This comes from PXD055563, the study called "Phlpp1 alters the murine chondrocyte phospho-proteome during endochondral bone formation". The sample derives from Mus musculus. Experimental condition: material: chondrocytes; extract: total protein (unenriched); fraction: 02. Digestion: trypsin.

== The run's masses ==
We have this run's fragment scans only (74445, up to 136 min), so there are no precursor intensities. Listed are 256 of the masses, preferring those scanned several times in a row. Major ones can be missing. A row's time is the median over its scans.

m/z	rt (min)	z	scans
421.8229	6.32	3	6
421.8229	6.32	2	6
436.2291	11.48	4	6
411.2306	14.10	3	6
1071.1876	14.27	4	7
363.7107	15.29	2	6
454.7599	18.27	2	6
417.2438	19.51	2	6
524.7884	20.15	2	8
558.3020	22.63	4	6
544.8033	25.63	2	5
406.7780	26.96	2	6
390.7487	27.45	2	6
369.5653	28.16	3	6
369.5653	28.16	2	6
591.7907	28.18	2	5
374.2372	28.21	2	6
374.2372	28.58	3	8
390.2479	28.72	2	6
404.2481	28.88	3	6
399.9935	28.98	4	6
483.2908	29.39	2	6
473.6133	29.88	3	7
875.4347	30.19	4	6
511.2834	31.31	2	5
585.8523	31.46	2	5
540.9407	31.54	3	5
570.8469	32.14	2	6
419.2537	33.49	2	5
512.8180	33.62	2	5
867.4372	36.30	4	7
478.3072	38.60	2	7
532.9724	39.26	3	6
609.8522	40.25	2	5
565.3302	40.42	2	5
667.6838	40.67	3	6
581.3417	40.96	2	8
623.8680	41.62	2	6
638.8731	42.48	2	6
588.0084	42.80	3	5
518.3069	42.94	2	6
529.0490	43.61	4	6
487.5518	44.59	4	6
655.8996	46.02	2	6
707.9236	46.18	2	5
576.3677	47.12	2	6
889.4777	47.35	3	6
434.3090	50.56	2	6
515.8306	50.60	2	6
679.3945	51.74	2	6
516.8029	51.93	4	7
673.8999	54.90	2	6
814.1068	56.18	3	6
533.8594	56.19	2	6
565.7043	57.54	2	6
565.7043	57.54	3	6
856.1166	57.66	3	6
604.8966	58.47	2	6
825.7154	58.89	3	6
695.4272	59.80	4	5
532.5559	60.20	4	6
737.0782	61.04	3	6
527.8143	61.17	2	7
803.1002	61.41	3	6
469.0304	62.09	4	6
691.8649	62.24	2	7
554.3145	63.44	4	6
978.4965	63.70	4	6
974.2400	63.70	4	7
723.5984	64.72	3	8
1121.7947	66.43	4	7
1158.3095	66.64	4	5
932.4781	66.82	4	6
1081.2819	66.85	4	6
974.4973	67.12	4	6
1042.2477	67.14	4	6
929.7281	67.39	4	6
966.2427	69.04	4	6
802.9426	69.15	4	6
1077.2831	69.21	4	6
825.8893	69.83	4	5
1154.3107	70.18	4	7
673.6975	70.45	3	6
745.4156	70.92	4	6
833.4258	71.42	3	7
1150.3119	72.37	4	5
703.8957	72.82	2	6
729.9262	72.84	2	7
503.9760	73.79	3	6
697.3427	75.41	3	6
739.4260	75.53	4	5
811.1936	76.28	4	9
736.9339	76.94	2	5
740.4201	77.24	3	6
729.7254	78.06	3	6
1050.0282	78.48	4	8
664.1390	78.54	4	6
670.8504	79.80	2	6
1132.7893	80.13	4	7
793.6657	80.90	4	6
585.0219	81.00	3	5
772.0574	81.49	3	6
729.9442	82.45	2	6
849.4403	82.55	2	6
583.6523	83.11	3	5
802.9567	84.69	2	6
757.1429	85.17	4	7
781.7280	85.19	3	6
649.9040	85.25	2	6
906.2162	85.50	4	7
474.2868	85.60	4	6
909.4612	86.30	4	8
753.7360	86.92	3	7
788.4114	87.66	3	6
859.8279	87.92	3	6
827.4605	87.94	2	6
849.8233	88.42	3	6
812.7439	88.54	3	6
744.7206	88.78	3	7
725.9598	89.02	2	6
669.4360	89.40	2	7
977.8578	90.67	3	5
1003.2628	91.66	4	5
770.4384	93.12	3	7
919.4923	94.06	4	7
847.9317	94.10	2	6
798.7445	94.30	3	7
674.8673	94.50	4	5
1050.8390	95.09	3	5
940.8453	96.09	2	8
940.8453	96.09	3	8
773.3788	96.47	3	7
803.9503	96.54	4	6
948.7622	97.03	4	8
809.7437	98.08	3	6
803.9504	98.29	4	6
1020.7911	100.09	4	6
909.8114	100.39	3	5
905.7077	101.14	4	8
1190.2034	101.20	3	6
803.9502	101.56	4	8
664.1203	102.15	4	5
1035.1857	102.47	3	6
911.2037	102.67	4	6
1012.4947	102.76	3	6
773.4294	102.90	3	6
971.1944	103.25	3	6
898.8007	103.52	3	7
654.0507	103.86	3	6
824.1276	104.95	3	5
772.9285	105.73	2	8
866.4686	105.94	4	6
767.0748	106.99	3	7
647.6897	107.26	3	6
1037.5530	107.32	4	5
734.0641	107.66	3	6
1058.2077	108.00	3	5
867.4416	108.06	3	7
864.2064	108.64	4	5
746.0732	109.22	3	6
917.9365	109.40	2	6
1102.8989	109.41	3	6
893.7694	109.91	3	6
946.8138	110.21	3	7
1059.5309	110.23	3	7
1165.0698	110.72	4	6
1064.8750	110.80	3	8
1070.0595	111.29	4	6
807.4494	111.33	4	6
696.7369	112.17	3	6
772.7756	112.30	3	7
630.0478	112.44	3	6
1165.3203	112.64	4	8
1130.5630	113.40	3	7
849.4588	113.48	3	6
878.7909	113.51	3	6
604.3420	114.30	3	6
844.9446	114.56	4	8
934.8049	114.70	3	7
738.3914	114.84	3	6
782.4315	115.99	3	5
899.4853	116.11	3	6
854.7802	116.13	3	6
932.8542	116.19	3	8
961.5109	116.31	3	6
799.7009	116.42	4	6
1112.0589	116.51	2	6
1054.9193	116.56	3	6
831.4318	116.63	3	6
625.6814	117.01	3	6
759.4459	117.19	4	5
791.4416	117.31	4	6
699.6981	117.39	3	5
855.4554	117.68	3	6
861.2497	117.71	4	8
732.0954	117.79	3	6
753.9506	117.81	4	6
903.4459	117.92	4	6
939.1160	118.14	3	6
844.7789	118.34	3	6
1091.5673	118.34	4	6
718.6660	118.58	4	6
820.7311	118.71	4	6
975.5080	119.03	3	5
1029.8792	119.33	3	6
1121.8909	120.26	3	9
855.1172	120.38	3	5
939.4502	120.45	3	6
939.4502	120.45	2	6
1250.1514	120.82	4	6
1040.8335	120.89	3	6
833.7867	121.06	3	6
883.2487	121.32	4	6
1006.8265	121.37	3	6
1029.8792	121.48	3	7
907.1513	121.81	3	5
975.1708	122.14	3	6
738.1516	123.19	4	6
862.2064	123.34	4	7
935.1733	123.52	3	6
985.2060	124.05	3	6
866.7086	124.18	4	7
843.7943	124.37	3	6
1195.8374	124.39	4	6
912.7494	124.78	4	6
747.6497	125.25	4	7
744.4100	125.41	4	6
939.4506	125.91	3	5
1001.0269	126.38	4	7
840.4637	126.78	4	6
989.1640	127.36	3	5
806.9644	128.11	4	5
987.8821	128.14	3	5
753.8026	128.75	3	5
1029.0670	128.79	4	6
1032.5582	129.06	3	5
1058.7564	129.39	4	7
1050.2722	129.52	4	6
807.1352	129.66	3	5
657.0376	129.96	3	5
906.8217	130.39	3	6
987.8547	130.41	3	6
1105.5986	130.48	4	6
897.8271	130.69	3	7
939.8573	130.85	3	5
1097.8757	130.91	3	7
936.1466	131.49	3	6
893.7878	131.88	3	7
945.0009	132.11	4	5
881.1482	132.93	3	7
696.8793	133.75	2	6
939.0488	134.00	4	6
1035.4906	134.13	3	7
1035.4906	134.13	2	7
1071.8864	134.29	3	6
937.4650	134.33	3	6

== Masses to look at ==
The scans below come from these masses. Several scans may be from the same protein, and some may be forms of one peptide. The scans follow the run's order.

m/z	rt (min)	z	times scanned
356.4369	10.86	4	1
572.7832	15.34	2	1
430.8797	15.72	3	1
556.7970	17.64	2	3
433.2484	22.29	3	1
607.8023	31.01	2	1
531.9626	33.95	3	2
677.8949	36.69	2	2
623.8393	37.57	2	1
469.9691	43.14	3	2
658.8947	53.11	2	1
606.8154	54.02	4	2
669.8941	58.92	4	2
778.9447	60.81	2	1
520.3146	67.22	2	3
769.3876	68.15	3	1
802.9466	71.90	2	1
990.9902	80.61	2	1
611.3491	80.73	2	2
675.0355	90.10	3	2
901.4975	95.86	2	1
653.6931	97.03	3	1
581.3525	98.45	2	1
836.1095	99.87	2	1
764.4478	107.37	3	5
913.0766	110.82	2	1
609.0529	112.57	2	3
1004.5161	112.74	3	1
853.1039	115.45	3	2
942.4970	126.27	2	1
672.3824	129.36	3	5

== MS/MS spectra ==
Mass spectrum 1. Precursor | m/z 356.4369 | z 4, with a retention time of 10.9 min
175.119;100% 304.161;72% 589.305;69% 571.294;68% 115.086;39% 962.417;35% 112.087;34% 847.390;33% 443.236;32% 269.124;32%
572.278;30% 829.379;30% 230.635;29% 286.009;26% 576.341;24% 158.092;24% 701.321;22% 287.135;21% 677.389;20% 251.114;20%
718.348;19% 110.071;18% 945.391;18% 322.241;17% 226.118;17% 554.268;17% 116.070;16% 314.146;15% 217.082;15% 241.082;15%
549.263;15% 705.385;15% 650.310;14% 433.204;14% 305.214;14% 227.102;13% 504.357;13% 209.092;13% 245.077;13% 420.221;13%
What each peak is:
y1 175.12
y2 304.16
y4 589.31
y4-H2O 571.29
y7 962.42
Imm-R-NH3 112.09
y6 847.39
y3-NH3 443.24
y4-NH3 572.28
y6-H2O 829.38
y3++ 230.64
b2 576.34
y1-NH3 158.09
y5-NH3 701.32
y2-NH3 287.14
a3 677.39
y5 718.35
y7-NH3 945.39
internal-DE-CO 217.08
b3 705.39
whole tag 305.21
internal-DE 245.08
Peptide call: (tmtpro)-RDEEERER
How sure: 99%
Alternative assignments: nothing close
From: E3 ubiquitin-protein ligase BRE1A (Rnf20, Q5DTM8)

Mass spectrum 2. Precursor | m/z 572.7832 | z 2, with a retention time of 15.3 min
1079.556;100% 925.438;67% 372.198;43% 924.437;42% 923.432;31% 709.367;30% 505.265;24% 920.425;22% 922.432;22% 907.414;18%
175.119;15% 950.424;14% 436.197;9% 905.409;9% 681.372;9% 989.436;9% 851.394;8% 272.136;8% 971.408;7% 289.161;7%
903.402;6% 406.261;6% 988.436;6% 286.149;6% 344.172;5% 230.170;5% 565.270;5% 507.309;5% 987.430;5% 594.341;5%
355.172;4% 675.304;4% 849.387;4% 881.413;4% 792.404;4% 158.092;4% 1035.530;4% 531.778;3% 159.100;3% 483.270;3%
What each peak is:
y3-CH4SO 372.20
b4 709.37
y1 175.12
y3 436.20
a4 681.37
y2-NH3 272.14
y2 289.16
b1 406.26
b2 507.31
b3 594.34
y6-CH4SO 675.30
b5-CH4SO 792.40
y1-NH3 158.09
Peptide call: (tmtpro)-TTSDM(ox)NR
How sure: 99%
Alternative assignments: nothing close
From: RNA-binding protein NOB1 (Nob1, Q8BW10)

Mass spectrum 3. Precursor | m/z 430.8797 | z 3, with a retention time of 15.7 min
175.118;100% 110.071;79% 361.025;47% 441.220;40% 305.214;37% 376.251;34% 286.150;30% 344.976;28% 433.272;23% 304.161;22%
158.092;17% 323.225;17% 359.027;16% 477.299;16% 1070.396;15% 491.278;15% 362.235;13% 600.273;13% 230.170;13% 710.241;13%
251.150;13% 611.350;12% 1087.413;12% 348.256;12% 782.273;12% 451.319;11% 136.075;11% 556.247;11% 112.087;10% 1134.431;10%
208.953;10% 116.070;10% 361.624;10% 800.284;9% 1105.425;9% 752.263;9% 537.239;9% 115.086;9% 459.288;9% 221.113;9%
What each peak is:
y1 175.12
Imm-H 110.07
y3 441.22
whole tag 305.21
b1 376.25
y2-H2O 286.15
y2 304.16
y1-NH3 158.09
b2 477.30
a1 348.26
y4 556.25
Imm-R-NH3 112.09
b2-H2O 459.29
y3++ 221.11
Peptide call: (tmtpro)-ATEEDHER
How sure: 99%
Alternative assignments: nothing close
From: ELKS/Rab6-interacting/CAST family member 1 (Erc1, Q99MI1)

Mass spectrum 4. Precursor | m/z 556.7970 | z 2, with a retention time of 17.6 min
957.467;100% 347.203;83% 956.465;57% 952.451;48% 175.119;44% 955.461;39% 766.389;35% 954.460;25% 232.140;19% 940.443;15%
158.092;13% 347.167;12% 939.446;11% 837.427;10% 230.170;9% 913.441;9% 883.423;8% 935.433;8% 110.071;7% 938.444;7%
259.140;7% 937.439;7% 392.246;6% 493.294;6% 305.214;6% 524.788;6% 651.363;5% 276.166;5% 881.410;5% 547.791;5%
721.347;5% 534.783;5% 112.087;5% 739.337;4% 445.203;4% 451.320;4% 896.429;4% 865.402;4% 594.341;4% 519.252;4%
What each peak is:
y3 347.20
y1 175.12
b5 766.39
y1-NH3 158.09
b6 837.43
y2-NH3 259.14
b1 392.25
b2 493.29
whole tag 305.21
b4 651.36
y2 276.17
parent-H2O++ 547.79
y7 721.35
Imm-R-NH3 112.09
y4-NH3 445.20
b3 594.34
y5 519.25
Peptide call: (tmtpro)-STTGDATR
How sure: 99%
Alternative assignments: nothing close
From: Inositol 1,4,5-trisphosphate receptor-interacting protein (Itprip, Q3TNL8)

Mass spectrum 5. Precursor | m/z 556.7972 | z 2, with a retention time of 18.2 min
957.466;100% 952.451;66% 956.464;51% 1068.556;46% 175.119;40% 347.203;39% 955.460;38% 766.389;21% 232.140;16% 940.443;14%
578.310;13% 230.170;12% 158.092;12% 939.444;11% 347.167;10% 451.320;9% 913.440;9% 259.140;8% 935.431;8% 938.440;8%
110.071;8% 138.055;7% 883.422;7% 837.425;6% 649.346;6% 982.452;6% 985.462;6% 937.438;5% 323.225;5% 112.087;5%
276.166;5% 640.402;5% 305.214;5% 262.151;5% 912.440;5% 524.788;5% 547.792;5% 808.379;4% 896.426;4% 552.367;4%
Same precursor as scan 4. Recurring here: scan 4's b5, b6, y1, y2 and y3.
What each peak is:
y1 175.12
y3 347.20
b5 766.39
y1-NH3 158.09
y2-NH3 259.14
b6 837.43
Imm-R-NH3 112.09
y2 276.17
whole tag 305.21
parent-H2O++ 547.79
Peptide call: (tmtpro)-STTGDATR
How sure: 90%
Alternative assignments: nothing close
From: Inositol 1,4,5-trisphosphate receptor-interacting protein (Itprip, Q3TNL8)

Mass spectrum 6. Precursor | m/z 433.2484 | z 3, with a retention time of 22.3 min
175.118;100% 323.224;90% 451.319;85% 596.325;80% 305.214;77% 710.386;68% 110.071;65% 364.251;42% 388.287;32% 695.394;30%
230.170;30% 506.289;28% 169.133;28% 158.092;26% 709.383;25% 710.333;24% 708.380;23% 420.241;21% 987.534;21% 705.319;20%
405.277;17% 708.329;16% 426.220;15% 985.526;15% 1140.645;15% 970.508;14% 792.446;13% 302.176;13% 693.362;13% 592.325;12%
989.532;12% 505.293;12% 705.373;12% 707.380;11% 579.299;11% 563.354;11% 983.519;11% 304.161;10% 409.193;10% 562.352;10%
What each peak is:
y1 175.12
y5 596.33
whole tag 305.21
Imm-H 110.07
y6 695.39
b2 506.29
y1-NH3 158.09
y3 426.22
y7 792.45
y5-NH3 579.30
y3-NH3 409.19
Peptide call: (tmtpro)-NSPVGINHR
How sure: 99%
Alternative assignments: nothing close
From: Mitochondrial import inner membrane translocase subunit Tim17-A (Timm17a, Q9Z0V8)

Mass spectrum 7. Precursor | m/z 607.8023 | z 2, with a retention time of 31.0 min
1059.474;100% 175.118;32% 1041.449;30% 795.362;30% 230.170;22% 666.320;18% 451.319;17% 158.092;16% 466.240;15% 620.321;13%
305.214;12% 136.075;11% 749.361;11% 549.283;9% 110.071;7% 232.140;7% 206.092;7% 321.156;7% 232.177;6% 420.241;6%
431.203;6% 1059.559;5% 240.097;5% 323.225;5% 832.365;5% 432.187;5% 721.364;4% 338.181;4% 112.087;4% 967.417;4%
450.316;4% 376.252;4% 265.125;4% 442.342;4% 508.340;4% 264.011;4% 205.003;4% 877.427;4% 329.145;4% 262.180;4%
What each peak is:
y1 175.12
y6 795.36
y5 666.32
y1-NH3 158.09
y3 466.24
b3 620.32
whole tag 305.21
Imm-Y 136.08
b4 749.36
b2 549.28
y2-NH3 321.16
b1 420.24
a4 721.36
y2 338.18
Imm-R-NH3 112.09
b5 877.43
internal-AEQ 329.15
Peptide call: (tmtpro)-DEAEQYR
How sure: 99%
Alternative assignments: nothing close
From: Splicing factor 3B subunit 1 (Sf3b1, Q99NB9)

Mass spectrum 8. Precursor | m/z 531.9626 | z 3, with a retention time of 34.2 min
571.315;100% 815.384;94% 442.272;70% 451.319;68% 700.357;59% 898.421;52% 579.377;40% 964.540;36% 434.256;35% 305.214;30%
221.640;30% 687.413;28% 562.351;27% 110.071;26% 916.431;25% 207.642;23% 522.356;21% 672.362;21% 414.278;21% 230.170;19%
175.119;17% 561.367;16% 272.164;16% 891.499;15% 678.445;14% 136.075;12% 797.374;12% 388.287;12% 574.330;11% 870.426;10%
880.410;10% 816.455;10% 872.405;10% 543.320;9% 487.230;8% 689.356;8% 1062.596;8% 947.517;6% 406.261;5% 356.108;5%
What each peak is:
b2 571.32
b4 815.38
b1 442.27
y1 451.32
b3 700.36
b5-H2O 898.42
y2 579.38
whole tag 305.21
b1++ 221.64
y2-NH3 562.35
Imm-H 110.07
b5 916.43
a3 672.36
a1 414.28
y2-H2O 561.37
y3 678.45
b4-H2O 797.37
a2 543.32
Peptide call: (tmtpro)-HEEDTVQK(tmtpro)
How sure: 99%
Alternative assignments: nothing close
From: Rab3 GTPase-activating protein non-catalytic subunit (Rab3gap2, Q8BMG7)

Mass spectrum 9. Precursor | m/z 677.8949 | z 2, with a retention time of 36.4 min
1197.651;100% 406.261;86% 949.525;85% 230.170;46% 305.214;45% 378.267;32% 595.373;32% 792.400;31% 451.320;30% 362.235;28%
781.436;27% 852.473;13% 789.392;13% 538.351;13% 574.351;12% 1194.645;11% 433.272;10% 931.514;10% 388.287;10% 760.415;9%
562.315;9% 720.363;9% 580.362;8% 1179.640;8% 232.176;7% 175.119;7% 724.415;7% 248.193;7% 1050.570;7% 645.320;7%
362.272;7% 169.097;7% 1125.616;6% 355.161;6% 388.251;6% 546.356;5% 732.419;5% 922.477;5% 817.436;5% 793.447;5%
What each peak is:
b1 406.26
y6 949.53
whole tag 305.21
a1 378.27
y1 451.32
y5 852.47
y6-H2O 931.51
y2 580.36
y4 724.42
Peptide call: (tmtpro)-TPQSGEK(tmtpro)
How sure: 35%
Alternative assignments: (tmtpro)-TQPSGEK(tmtpro) [5%]
Two adjacent residues could be the other way round.

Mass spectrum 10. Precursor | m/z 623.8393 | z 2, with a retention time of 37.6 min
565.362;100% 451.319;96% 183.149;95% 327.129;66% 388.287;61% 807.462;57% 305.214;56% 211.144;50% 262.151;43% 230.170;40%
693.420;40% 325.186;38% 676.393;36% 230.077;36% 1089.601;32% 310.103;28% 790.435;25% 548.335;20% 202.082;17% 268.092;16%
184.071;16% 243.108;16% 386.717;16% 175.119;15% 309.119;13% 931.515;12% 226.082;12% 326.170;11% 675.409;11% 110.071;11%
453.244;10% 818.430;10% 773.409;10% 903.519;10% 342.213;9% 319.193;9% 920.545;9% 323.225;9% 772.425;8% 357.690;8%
What each peak is:
y2 565.36
y1 451.32
internal-PL-CO 183.15
b3 327.13
y4 807.46
whole tag 305.21
internal-PL 211.14
y3 693.42
internal-PLN 325.19
y3-NH3 676.39
b2 230.08
b3-NH3 310.10
y4-NH3 790.44
y2-NH3 548.34
a2 202.08
internal-NQ 243.11
b3-H2O 309.12
internal-DPL 326.17
y3-H2O 675.41
internal-PLNQ 453.24
y5-NH3 903.52
y5 920.55
Peptide call: NDPLNQNK(tmtpro)
How sure: 99%
Alternative assignments: nothing close
From: Methyl-CpG-binding domain protein 2 (Mbd2, Q9Z2E1)

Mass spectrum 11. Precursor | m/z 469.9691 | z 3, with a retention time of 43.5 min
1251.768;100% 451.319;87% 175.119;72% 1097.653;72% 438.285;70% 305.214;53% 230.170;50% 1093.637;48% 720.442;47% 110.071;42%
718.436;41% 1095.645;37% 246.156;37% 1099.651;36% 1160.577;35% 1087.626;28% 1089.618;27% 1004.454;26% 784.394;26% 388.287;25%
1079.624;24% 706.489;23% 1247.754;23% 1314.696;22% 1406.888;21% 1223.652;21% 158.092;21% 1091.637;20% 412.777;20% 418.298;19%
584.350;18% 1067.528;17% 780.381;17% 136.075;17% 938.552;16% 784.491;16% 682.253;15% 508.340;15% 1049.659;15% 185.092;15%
What each peak is:
y1 175.12
whole tag 305.21
y2 246.16
y1-NH3 158.09
b2++ 412.78
y5 584.35
b4 1049.66
Peptide call: (tmtpro)-SK(tmtpro)PQLAR
How sure: 90%
Alternative assignments: nothing close
From: Methyl-CpG-binding domain protein 2 (Mbd2, Q9Z2E1) (or a close relative)

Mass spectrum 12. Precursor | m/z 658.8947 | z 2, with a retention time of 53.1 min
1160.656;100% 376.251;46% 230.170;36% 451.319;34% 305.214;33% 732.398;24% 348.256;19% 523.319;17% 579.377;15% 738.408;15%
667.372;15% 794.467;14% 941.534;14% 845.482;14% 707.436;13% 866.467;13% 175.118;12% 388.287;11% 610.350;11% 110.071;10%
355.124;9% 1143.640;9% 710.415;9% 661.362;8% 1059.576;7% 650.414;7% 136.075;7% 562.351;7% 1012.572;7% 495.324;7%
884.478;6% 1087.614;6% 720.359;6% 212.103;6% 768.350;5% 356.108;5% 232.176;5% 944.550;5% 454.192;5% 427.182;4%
What each peak is:
b1 376.25
y1 451.32
whole tag 305.21
a1 348.26
b2 523.32
y3 579.38
b4 738.41
y5 794.47
y6 941.53
y4 707.44
b6 866.47
b3 610.35
a4 710.42
y3-NH3 562.35
a2 495.32
Peptide call: (tmtpro)-AFSQAGK(tmtpro)
How sure: 99%
Alternative assignments: nothing close
From: Dol-P-Man:Man(5)GlcNAc(2)-PP-Dol alpha-1,3-mannosyltransferase (Alg3, A0A338P722)

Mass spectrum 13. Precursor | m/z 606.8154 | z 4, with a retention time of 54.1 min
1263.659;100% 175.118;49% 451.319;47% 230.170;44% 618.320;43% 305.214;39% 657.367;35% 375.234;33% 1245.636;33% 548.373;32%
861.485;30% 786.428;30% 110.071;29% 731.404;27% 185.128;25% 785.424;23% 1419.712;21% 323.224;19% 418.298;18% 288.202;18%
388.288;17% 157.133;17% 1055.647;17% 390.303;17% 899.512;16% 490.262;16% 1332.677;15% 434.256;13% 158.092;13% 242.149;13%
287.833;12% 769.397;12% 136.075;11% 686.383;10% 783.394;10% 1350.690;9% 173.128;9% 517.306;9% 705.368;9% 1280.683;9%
What each peak is:
b8 1263.66
y1 175.12
y5 618.32
whole tag 305.21
y3 375.23
b4 861.49
y6 731.40
b10-H2O 1419.71
y2 288.20
y4 490.26
b9-H2O 1332.68
y1-NH3 158.09
internal-QL 242.15
b4+++ 287.83
b11++ 783.39
b9 1350.69
Peptide call: (tmtpro)-RREDSLSDSSQQLQDSLR
How sure: 99%
Alternative assignments: nothing close
From: ELKS/Rab6-interacting/CAST family member 1 (Erc1, Q99MI1)

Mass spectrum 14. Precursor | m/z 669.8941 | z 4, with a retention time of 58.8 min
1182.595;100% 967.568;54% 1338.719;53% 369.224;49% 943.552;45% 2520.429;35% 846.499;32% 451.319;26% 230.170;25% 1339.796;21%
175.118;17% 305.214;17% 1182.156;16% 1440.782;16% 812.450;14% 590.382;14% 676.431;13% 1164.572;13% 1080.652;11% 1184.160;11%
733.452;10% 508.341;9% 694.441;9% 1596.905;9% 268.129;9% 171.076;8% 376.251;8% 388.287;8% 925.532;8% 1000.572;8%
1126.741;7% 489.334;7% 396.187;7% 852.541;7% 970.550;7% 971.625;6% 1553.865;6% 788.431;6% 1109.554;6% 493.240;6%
What each peak is:
b3 967.57
y10-H2O++ 846.50
y1 451.32
whole tag 305.21
y4-H2O 676.43
b4 1080.65
y4 694.44
y9 1596.91
y5+++ 376.25
y5 1126.74
b2 852.54
Peptide call: (tmtpro)-K(tmtpro)DDIPEEDK(tmtpro)GSVK(tmtpro)
How sure: 99%
Alternative assignments: nothing close
From: Protein FRG1 (Frg1, P97376)

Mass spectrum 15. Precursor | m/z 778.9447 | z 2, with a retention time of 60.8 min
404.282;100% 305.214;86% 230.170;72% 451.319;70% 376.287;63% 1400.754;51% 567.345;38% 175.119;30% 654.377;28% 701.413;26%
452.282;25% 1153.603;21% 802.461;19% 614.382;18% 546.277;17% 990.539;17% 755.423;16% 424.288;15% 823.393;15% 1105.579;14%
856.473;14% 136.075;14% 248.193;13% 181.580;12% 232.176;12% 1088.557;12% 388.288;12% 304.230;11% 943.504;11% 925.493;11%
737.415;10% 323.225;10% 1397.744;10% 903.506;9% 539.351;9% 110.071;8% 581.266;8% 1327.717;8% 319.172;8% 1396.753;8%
What each peak is:
b1 404.28
whole tag 305.21
y1 451.32
a1 376.29
b2 567.35
b3 654.38
y3 701.41
y7 1153.60
y4 802.46
y2 614.38
y6 990.54
b4 755.42
b5 856.47
Imm-Y 136.08
b7-H2O 1088.56
b6 943.50
b6-H2O 925.49
b4-H2O 737.42
y5 903.51
a2 539.35
Peptide call: (tmtpro)-VYSTTSYK(tmtpro)
How sure: 99%
Alternative assignments: nothing close
From: U3 small nucleolar RNA-associated protein 15 homolog (Utp15, Q8C7V3)

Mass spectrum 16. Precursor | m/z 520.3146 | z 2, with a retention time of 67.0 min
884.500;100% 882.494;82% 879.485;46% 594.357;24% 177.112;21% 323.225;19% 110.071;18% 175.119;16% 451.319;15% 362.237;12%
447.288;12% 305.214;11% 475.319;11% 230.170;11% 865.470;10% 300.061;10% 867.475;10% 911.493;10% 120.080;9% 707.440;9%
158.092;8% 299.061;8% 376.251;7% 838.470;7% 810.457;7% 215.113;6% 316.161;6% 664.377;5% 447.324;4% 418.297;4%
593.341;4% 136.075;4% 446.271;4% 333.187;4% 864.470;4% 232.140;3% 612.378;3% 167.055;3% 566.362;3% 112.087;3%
What each peak is:
b3 594.36
y1 175.12
b2 447.29
whole tag 305.21
Imm-F 120.08
b4 707.44
y1-NH3 158.09
b1 376.25
y2-NH3 215.11
y3-NH3 316.16
y6 664.38
y5 593.34
y4 446.27
y3 333.19
y2 232.14
a3 566.36
Imm-R-NH3 112.09
Peptide call: (tmtpro)-AAFLTGR
How sure: 99%
Alternative assignments: nothing close
From: Steryl-sulfatase (Sts, P50427)

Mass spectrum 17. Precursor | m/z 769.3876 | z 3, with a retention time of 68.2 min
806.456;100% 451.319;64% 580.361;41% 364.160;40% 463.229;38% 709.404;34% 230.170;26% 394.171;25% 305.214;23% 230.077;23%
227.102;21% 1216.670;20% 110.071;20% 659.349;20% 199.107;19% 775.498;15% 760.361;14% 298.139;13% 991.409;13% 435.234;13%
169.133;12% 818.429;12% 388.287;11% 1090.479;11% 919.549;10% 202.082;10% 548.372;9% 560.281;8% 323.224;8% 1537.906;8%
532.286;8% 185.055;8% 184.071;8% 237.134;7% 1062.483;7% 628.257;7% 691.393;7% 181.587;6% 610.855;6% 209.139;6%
What each peak is:
y4 806.46
y1 451.32
y2 580.36
internal-PEH 364.16
internal-VPEH 463.23
y3 709.40
whole tag 305.21
b2 230.08
internal-PE 227.10
y8 1216.67
Imm-H 110.07
internal-PVPEHV 659.35
internal-PE-CO 199.11
internal-PAE 298.14
b9 991.41
b10 1090.48
y5 919.55
a2 202.08
internal-PVPEH 560.28
internal-HV 237.13
a10 1062.48
b6 628.26
y3-H2O 691.39
internal-HV-CO 209.14
Peptide call: NDSDPVPEHVPAELPEEK(tmtpro)
How sure: 99%
Alternative assignments: nothing close
From: U3 small nucleolar RNA-associated protein 15 homolog (Utp15, Q8C7V3)

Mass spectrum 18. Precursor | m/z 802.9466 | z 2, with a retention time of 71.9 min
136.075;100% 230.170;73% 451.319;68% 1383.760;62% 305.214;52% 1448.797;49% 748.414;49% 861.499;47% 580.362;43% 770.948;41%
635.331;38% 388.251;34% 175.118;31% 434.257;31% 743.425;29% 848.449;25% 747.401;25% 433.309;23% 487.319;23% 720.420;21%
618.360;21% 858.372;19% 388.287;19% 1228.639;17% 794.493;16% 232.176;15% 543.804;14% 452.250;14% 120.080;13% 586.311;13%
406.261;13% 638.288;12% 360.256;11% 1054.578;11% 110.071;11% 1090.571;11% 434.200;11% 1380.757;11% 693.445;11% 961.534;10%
What each peak is:
y1 451.32
whole tag 305.21
y2 580.36
parent-CH4SO++ 770.95
b5-CH4SO 848.45
b4-CH4SO 747.40
y1-H2O 433.31
b2-CH4SO 487.32
b3-CH4SO 618.36
y4 794.49
b1 452.25
y6 1054.58
b7-CH4SO 1090.57
y3 693.45
b6-CH4SO 961.53
Peptide call: (tmtpro)-M(ox)VMETIEK(tmtpro)
How sure: 90%
Alternative assignments: nothing close
From: Splicing factor 3B subunit 1 (Sf3b1, Q99NB9)

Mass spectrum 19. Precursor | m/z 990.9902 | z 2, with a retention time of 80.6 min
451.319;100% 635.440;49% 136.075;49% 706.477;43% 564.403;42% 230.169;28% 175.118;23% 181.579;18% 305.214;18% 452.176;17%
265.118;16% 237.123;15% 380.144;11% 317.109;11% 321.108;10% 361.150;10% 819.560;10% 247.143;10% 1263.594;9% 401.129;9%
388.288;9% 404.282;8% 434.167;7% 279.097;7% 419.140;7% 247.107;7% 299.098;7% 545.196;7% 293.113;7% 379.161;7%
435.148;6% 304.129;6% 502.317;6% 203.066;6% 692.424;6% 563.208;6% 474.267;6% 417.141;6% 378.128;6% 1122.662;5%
What each peak is:
y1 451.32
y3 635.44
Imm-Y 136.08
y4 706.48
y2 564.40
whole tag 305.21
internal-YT 265.12
internal-YT-CO 237.12
internal-TYD 380.14
b4 317.11
y5 819.56
internal-YD 279.10
internal-DTSD 419.14
internal-YT-H2O 247.11
b4-H2O 299.10
internal-GGYT 379.16
b2 203.07
b6-H2O 563.21
y8 1122.66
Peptide call: SDGGYTYDTSDLAAIK(tmtpro)
How sure: 99%
Alternative assignments: nothing close
From: Arginine--tRNA ligase, cytoplasmic (Rars1, Q9D0I9)

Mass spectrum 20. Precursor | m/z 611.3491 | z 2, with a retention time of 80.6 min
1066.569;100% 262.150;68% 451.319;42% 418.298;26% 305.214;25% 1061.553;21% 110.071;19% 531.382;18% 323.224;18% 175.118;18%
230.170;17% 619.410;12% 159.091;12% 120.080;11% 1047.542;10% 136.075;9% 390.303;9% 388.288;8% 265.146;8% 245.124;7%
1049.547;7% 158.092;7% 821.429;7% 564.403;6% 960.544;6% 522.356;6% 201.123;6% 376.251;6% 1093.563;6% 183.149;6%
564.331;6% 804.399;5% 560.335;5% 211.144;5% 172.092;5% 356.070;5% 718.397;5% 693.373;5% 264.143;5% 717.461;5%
What each peak is:
y2 262.15
b1 418.30
whole tag 305.21
b2 531.38
y1 175.12
Imm-W 159.09
a1 390.30
y2-NH3 245.12
y1-NH3 158.09
b5 960.54
y6 804.40
b3 717.46
Peptide call: (tmtpro)-LLWQDSR
How sure: 99%
Alternative assignments: nothing close
From: Large ribosomal subunit protein uL4m (Mrpl4, Q9DCU6)

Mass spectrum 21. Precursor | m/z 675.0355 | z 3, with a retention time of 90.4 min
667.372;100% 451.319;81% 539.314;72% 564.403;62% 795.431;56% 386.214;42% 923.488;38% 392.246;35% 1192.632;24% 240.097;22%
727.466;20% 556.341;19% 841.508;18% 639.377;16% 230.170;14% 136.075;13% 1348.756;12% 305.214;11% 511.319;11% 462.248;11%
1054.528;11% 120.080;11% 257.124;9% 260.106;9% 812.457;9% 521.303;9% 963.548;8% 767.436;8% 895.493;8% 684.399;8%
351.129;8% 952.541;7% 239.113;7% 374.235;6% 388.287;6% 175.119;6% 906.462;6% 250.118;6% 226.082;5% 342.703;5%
What each peak is:
b3 667.37
y1 451.32
b2 539.31
y2 564.40
b4 795.43
b5 923.49
b1 392.25
y3 727.47
y4 841.51
a3 639.38
Imm-Y 136.08
whole tag 305.21
a2 511.32
b6 1054.53
Imm-F 120.08
internal-QQ 257.12
internal-QM 260.11
b2-H2O 521.30
a4 767.44
a5 895.49
y5-NH3 952.54
b5-NH3 906.46
Peptide call: (tmtpro)-SFQQQMQNYLK(tmtpro)
How sure: 99%
Alternative assignments: nothing close
From: CD63 antigen (Cd63, P41731)

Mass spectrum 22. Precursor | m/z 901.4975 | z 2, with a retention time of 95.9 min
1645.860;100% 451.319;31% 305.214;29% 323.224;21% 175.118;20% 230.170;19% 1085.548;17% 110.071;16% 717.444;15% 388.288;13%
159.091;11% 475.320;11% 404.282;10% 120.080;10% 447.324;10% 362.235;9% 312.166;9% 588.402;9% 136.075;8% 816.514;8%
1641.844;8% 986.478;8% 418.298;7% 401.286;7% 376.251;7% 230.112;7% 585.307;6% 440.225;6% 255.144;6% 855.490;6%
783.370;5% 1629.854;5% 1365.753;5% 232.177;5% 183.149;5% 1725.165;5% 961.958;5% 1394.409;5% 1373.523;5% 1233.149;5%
What each peak is:
whole tag 305.21
y1 175.12
y9 1085.55
b4 717.44
Imm-W 159.09
b2 475.32
a2 447.32
b1 362.24
y3-NH3 312.17
b3 588.40
b5 816.51
y8 986.48
y5 585.31
y4-NH3 440.23
y2-NH3 255.14
y7-NH3 783.37
Peptide call: (tmtpro)-GILEVWNTQQGPR
How sure: 99%
Alternative assignments: nothing close
From: Rab3 GTPase-activating protein non-catalytic subunit (Rab3gap2, Q8BMG7)

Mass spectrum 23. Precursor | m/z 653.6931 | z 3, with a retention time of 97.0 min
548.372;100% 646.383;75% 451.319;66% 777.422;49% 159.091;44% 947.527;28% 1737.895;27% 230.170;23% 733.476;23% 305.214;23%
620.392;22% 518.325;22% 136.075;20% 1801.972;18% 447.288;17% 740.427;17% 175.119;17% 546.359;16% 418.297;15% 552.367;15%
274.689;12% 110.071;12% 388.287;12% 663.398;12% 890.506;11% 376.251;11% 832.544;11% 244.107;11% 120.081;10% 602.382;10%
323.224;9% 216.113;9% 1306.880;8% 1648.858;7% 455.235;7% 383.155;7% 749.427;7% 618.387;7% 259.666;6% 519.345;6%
What each peak is:
y2 548.37
b4 646.38
y1 451.32
b5 777.42
Imm-W 159.09
b7 947.53
whole tag 305.21
b3 518.33
Imm-Y 136.08
b2 447.29
y2++ 274.69
y3 663.40
b6 890.51
b1 376.25
internal-GW 244.11
internal-GW-CO 216.11
a5 749.43
a4 618.39
Peptide call: (tmtpro)-AAAQMIGWYDPK(tmtpro)
How sure: 99%
Alternative assignments: nothing close
From: Arginine--tRNA ligase, cytoplasmic (Rars1, Q9D0I9)

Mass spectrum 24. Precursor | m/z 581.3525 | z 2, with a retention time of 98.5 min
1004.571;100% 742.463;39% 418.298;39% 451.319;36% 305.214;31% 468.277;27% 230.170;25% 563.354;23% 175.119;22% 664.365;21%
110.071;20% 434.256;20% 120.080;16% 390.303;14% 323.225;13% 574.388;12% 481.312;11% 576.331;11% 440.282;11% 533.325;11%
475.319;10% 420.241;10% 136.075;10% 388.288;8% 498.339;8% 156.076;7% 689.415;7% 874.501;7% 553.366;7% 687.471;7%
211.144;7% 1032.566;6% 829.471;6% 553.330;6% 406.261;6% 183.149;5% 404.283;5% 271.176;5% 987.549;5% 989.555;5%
What each peak is:
y6 742.46
whole tag 305.21
y1 175.12
b3 664.37
y4-NH3 481.31
b2 533.33
b1 420.24
y4 498.34
b5 874.50
y2-NH3 271.18
Peptide call: (tmtpro)-DLMPLLR
How sure: 95%
Alternative assignments: nothing close
From: Steryl-sulfatase (Sts, P50427)

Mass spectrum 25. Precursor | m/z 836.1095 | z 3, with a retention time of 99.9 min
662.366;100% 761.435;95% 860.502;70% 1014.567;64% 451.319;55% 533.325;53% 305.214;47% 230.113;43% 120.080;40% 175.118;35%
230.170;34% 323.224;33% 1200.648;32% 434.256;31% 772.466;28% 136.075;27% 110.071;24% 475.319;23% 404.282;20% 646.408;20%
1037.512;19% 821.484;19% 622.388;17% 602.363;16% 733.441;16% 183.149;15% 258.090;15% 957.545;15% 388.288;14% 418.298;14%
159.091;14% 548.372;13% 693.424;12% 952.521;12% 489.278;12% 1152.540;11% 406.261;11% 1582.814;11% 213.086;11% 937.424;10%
What each peak is:
b3 662.37
b4 761.44
b5 860.50
y11 1014.57
b2 533.33
whole tag 305.21
y1 175.12
y12 1200.65
b1 434.26
y8 772.47
y6 602.36
a4 733.44
Imm-W 159.09
y5 489.28
a1 406.26
Peptide call: (tmtpro)-EVEVVPSNM(ox)WGGQGLLGASVR isolated at M+1
How sure: 75%
Alternative assignments: (tmtpro)-EVEVVP(ox)SNMWGGQGLLGASVR isolated at M+1 [25%]
Too few site-determining ions to place the modification firmly.
From: Golgi reassembly-stacking protein 1 (Gorasp1, Q91X51)

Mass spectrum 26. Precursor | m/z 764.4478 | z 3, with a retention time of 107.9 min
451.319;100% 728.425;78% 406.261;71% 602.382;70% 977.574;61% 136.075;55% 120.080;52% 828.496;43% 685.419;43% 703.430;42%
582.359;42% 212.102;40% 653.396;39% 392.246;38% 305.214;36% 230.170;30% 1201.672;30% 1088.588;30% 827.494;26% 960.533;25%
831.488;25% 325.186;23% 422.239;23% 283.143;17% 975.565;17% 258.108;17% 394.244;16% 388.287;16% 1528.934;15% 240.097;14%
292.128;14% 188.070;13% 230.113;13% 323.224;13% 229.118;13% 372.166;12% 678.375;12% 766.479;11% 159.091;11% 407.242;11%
What each peak is:
y1 451.32
b3 602.38
y6 977.57
b4-H2O 685.42
b4 703.43
y2 582.36
internal-PN 212.10
y3 653.40
b1 392.25
whole tag 305.21
b8 1201.67
b7 1088.59
b6 960.53
b5 831.49
internal-IPN 325.19
internal-QE 258.11
internal-QE-H2O 240.10
internal-TQ 230.11
y4 766.48
Peptide call: (tmtpro)-SPLTQEQLIPNLAMK(tmtpro)
How sure: 99%
Alternative assignments: nothing close
From: E3 ubiquitin-protein ligase CHIP (Stub1, Q9WUD1)

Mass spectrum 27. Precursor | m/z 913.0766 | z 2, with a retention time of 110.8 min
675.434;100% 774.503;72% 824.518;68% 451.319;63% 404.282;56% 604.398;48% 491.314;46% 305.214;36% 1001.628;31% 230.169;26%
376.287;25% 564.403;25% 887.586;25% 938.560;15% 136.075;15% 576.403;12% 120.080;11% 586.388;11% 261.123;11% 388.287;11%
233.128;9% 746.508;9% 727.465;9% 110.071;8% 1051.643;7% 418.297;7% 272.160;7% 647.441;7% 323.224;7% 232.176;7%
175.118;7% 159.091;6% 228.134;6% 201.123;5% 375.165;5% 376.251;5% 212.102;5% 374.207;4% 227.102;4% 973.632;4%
What each peak is:
b4 675.43
b5 774.50
y4 824.52
y1 451.32
b1 404.28
b3 604.40
b2 491.31
whole tag 305.21
b7 1001.63
a1 376.29
y2 564.40
b6 887.59
y5 938.56
Imm-Y 136.08
a3 576.40
b3-H2O 586.39
internal-PY 261.12
internal-PY-CO 233.13
a5 746.51
y3 727.47
y6 1051.64
internal-SLA 272.16
a4 647.44
internal-LN 228.13
internal-SL 201.12
internal-NPY 375.17
internal-NP 212.10
internal-PYI 374.21
a7 973.63
Peptide call: (tmtpro)-VSLAVLNPYIK(tmtpro)
How sure: 99%
Alternative assignments: nothing close
From: ATP synthase peripheral stalk subunit OSCP, mitochondrial (Atp5po, Q9DB20)

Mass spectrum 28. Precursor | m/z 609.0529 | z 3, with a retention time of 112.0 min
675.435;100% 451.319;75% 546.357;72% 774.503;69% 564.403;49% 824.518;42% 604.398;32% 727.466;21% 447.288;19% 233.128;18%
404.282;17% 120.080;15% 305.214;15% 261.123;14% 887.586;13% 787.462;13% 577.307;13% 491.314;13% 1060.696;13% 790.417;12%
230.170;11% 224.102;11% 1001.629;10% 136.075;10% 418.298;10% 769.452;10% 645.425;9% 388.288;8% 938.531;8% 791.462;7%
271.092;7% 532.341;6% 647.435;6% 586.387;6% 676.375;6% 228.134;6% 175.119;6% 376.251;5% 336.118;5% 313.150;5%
Same neutral mass as scan 27, at another charge. The peaks in common include that scan's b4, b5, b6, b7, y1, y2, y3 and y4.
What each peak is:
b4 675.44
y1 451.32
b5 774.50
y2 564.40
y4 824.52
b3 604.40
y3 727.47
internal-PY-CO 233.13
b1 404.28
whole tag 305.21
internal-PY 261.12
b6 887.59
b2 491.31
b7 1001.63
Imm-Y 136.08
a4 647.44
b3-H2O 586.39
internal-LN 228.13
Peptide call: (tmtpro)-VSLAVLNPYIK(tmtpro)
How sure: 99%
Alternative assignments: nothing close
From: ATP synthase peripheral stalk subunit OSCP, mitochondrial (Atp5po, Q9DB20)

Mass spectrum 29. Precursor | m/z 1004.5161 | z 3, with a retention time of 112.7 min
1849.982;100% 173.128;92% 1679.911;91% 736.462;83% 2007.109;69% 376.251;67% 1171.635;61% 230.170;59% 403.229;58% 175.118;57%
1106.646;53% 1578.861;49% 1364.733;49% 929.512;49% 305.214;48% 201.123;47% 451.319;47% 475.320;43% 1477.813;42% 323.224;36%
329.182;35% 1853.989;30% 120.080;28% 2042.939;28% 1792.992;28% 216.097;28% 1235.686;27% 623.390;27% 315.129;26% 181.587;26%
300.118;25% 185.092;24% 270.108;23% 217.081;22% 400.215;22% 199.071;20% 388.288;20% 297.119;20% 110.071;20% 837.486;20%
What each peak is:
a2 173.13
y12 1679.91
y3 736.46
y1 175.12
y7 1106.65
y11 1578.86
y9 1364.73
whole tag 305.21
b2 201.12
y10 1477.81
b3 329.18
y13 1792.99
y8 1235.69
internal-QAD 315.13
b4 400.22
Peptide call: SLQADTTNTDTALTTLEEALADK(tmtpro)ER
How sure: 99%
Alternative assignments: nothing close
From: ELKS/Rab6-interacting/CAST family member 1 (Erc1, Q99MI1)

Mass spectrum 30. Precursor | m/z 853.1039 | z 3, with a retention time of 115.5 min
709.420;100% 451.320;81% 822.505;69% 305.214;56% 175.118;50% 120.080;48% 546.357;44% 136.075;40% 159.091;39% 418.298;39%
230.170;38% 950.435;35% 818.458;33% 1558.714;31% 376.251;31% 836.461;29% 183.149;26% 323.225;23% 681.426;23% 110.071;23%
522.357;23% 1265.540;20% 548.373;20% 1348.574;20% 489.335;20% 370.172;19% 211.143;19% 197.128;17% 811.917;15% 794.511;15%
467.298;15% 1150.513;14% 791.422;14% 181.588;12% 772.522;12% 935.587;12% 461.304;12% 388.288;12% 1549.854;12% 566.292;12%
What each peak is:
b4 709.42
b5 822.51
whole tag 305.21
y1 175.12
b3 546.36
Imm-Y 136.08
y7 950.44
y13-CH4SO 1558.71
b1 376.25
a4 681.43
y10 1265.54
y11-CH4SO 1348.57
b2 489.34
a5 794.51
y9 1150.51
b6 935.59
Peptide call: (tmtpro)-AIGYLIPLM(ox)DAEYANYYTR
How sure: 99%
Alternative assignments: nothing close
From: Splicing factor 3B subunit 1 (Sf3b1, Q99NB9)

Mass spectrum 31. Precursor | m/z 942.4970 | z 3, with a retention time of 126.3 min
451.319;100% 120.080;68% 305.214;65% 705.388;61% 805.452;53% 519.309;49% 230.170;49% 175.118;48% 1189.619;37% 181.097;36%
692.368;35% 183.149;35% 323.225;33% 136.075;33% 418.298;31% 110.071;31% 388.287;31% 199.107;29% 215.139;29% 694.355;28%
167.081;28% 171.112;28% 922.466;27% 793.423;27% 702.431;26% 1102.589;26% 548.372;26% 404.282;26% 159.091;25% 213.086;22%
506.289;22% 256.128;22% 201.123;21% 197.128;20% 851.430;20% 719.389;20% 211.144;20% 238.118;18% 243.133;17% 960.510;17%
What each peak is:
whole tag 305.21
b4 805.45
y1 175.12
y11 1189.62
b3 692.37
y6 702.43
y10 1102.59
Imm-W 159.09
b2 506.29
Peptide call: (tmtpro)-NSWLQEC(cam)VLSLSPTSDLMVIAR isolated at M+2
How sure: 90%
Alternative assignments: nothing close
From: Rab3 GTPase-activating protein non-catalytic subunit (Rab3gap2, Q8BMG7)

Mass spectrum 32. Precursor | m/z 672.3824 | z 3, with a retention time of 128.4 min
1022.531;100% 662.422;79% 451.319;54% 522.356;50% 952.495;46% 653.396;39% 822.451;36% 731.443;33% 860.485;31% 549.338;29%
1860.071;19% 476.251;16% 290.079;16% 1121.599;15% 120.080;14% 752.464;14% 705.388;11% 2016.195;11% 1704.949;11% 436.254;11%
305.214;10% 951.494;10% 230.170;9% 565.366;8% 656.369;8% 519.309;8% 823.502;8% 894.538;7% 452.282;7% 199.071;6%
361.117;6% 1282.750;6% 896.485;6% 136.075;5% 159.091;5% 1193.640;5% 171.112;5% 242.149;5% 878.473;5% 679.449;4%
What each peak is:
b6 1022.53
b3 662.42
y1 451.32
y2 522.36
y3 653.40
b4 822.45
b2 549.34
internal-C(cam)E 290.08
b7 1121.60
y4 752.46
b1 436.25
whole tag 305.21
b5 951.49
y5 823.50
y6 894.54
internal-C(cam)EA 361.12
internal-AV 171.11
internal-AVA 242.15
Peptide call: (tmtpro)-MLLC(cam)EAVAAVMAK(tmtpro)
How sure: 99%
Alternative assignments: nothing close
From: Arginine--tRNA ligase, cytoplasmic (Rars1, Q9D0I9)

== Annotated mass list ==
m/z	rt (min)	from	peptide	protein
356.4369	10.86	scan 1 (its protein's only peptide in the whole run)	(tmtpro)-RDEEERER	Rnf20 (rests on one peptide)
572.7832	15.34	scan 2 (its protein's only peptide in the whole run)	(tmtpro)-TTSDM(ox)NR	Nob1 (rests on one peptide)
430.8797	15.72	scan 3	(tmtpro)-ATEEDHER	Erc1
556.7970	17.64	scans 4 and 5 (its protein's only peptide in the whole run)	(tmtpro)-STTGDATR	Itprip (rests on one peptide)
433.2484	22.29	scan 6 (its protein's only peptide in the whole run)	(tmtpro)-NSPVGINHR	Timm17a (rests on one peptide)
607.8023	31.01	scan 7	(tmtpro)-DEAEQYR	Sf3b1
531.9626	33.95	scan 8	(tmtpro)-HEEDTVQK(tmtpro)	Rab3gap2
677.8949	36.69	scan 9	(tmtpro)-TPQSGEK(tmtpro) (only a guess)	-
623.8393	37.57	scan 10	NDPLNQNK(tmtpro)	Mbd2
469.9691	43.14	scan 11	(tmtpro)-SK(tmtpro)PQLAR	Mbd2 (or a close relative)
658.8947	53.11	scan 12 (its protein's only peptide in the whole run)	(tmtpro)-AFSQAGK(tmtpro)	Alg3 (rests on one peptide)
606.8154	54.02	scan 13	(tmtpro)-RREDSLSDSSQQLQDSLR	Erc1
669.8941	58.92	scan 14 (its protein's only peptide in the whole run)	(tmtpro)-K(tmtpro)DDIPEEDK(tmtpro)GSVK(tmtpro)	Frg1 (rests on one peptide)
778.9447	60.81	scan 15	(tmtpro)-VYSTTSYK(tmtpro)	Utp15
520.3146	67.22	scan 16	(tmtpro)-AAFLTGR	Sts
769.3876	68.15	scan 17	NDSDPVPEHVPAELPEEK(tmtpro)	Utp15
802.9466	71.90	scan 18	(tmtpro)-M(ox)VMETIEK(tmtpro)	Sf3b1
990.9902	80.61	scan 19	SDGGYTYDTSDLAAIK(tmtpro)	Rars1
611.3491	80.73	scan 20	(tmtpro)-LLWQDSR	Mrpl4
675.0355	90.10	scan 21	(tmtpro)-SFQQQMQNYLK(tmtpro)	Cd63
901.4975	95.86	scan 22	(tmtpro)-GILEVWNTQQGPR	Rab3gap2
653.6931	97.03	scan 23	(tmtpro)-AAAQMIGWYDPK(tmtpro)	Rars1
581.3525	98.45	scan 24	(tmtpro)-DLMPLLR	Sts
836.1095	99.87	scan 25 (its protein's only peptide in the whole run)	(tmtpro)-EVEVVPSNM(ox)WGGQGLLGASVR isolated at M+1 (site uncertain)	Gorasp1 (rests on one peptide)
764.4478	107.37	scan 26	(tmtpro)-SPLTQEQLIPNLAMK(tmtpro)	Stub1
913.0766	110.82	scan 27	(tmtpro)-VSLAVLNPYIK(tmtpro)	Atp5po
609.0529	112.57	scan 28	(tmtpro)-VSLAVLNPYIK(tmtpro)	Atp5po
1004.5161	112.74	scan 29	SLQADTTNTDTALTTLEEALADK(tmtpro)ER	Erc1
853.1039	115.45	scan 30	(tmtpro)-AIGYLIPLM(ox)DAEYANYYTR	Sf3b1
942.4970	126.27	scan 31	(tmtpro)-NSWLQEC(cam)VLSLSPTSDLMVIAR isolated at M+2	Rab3gap2
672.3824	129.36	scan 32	(tmtpro)-MLLC(cam)EAVAAVMAK(tmtpro)	Rars1

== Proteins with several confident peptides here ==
- Scans 3, 13 and 29: 3 peptides of ELKS/Rab6-interacting/CAST family member 1 (Erc1, Q99MI1). These scans cover residues 325-332, 603-627 and 820-837 of its 1120 residues.
- Scans 7, 18 and 30: 3 peptides of Splicing factor 3B subunit 1 (Sf3b1, Q99NB9). These scans cover residues 749-767, 859-865 and 867-874 of its 1304 residues.
- Scans 8, 22 and 31: 3 peptides of Rab3 GTPase-activating protein non-catalytic subunit (Rab3gap2, Q8BMG7). These scans cover residues 71-92, 354-361 and 471-483 of its 1366 residues.
- Scans 10 and 11: 2 peptides of Methyl-CpG-binding domain protein 2 (Mbd2, Q9Z2E1). These scans cover residues 192-198 and 230-237 of its 414 residues. 1 of the peptides could also come from a close relative.
- Scans 15 and 17: 2 peptides of U3 small nucleolar RNA-associated protein 15 homolog (Utp15, Q8C7V3). These scans cover residues 274-281 and 497-514 of its 528 residues.
- Scans 16 and 24: 2 peptides of Steryl-sulfatase (Sts, P50427). These scans cover residues 88-94 and 433-439 of its 624 residues.
- Scans 19, 23 and 32: 3 peptides of Arginine--tRNA ligase, cytoplasmic (Rars1, Q9D0I9). These scans cover residues 378-393, 421-432 and 635-647 of its 660 residues.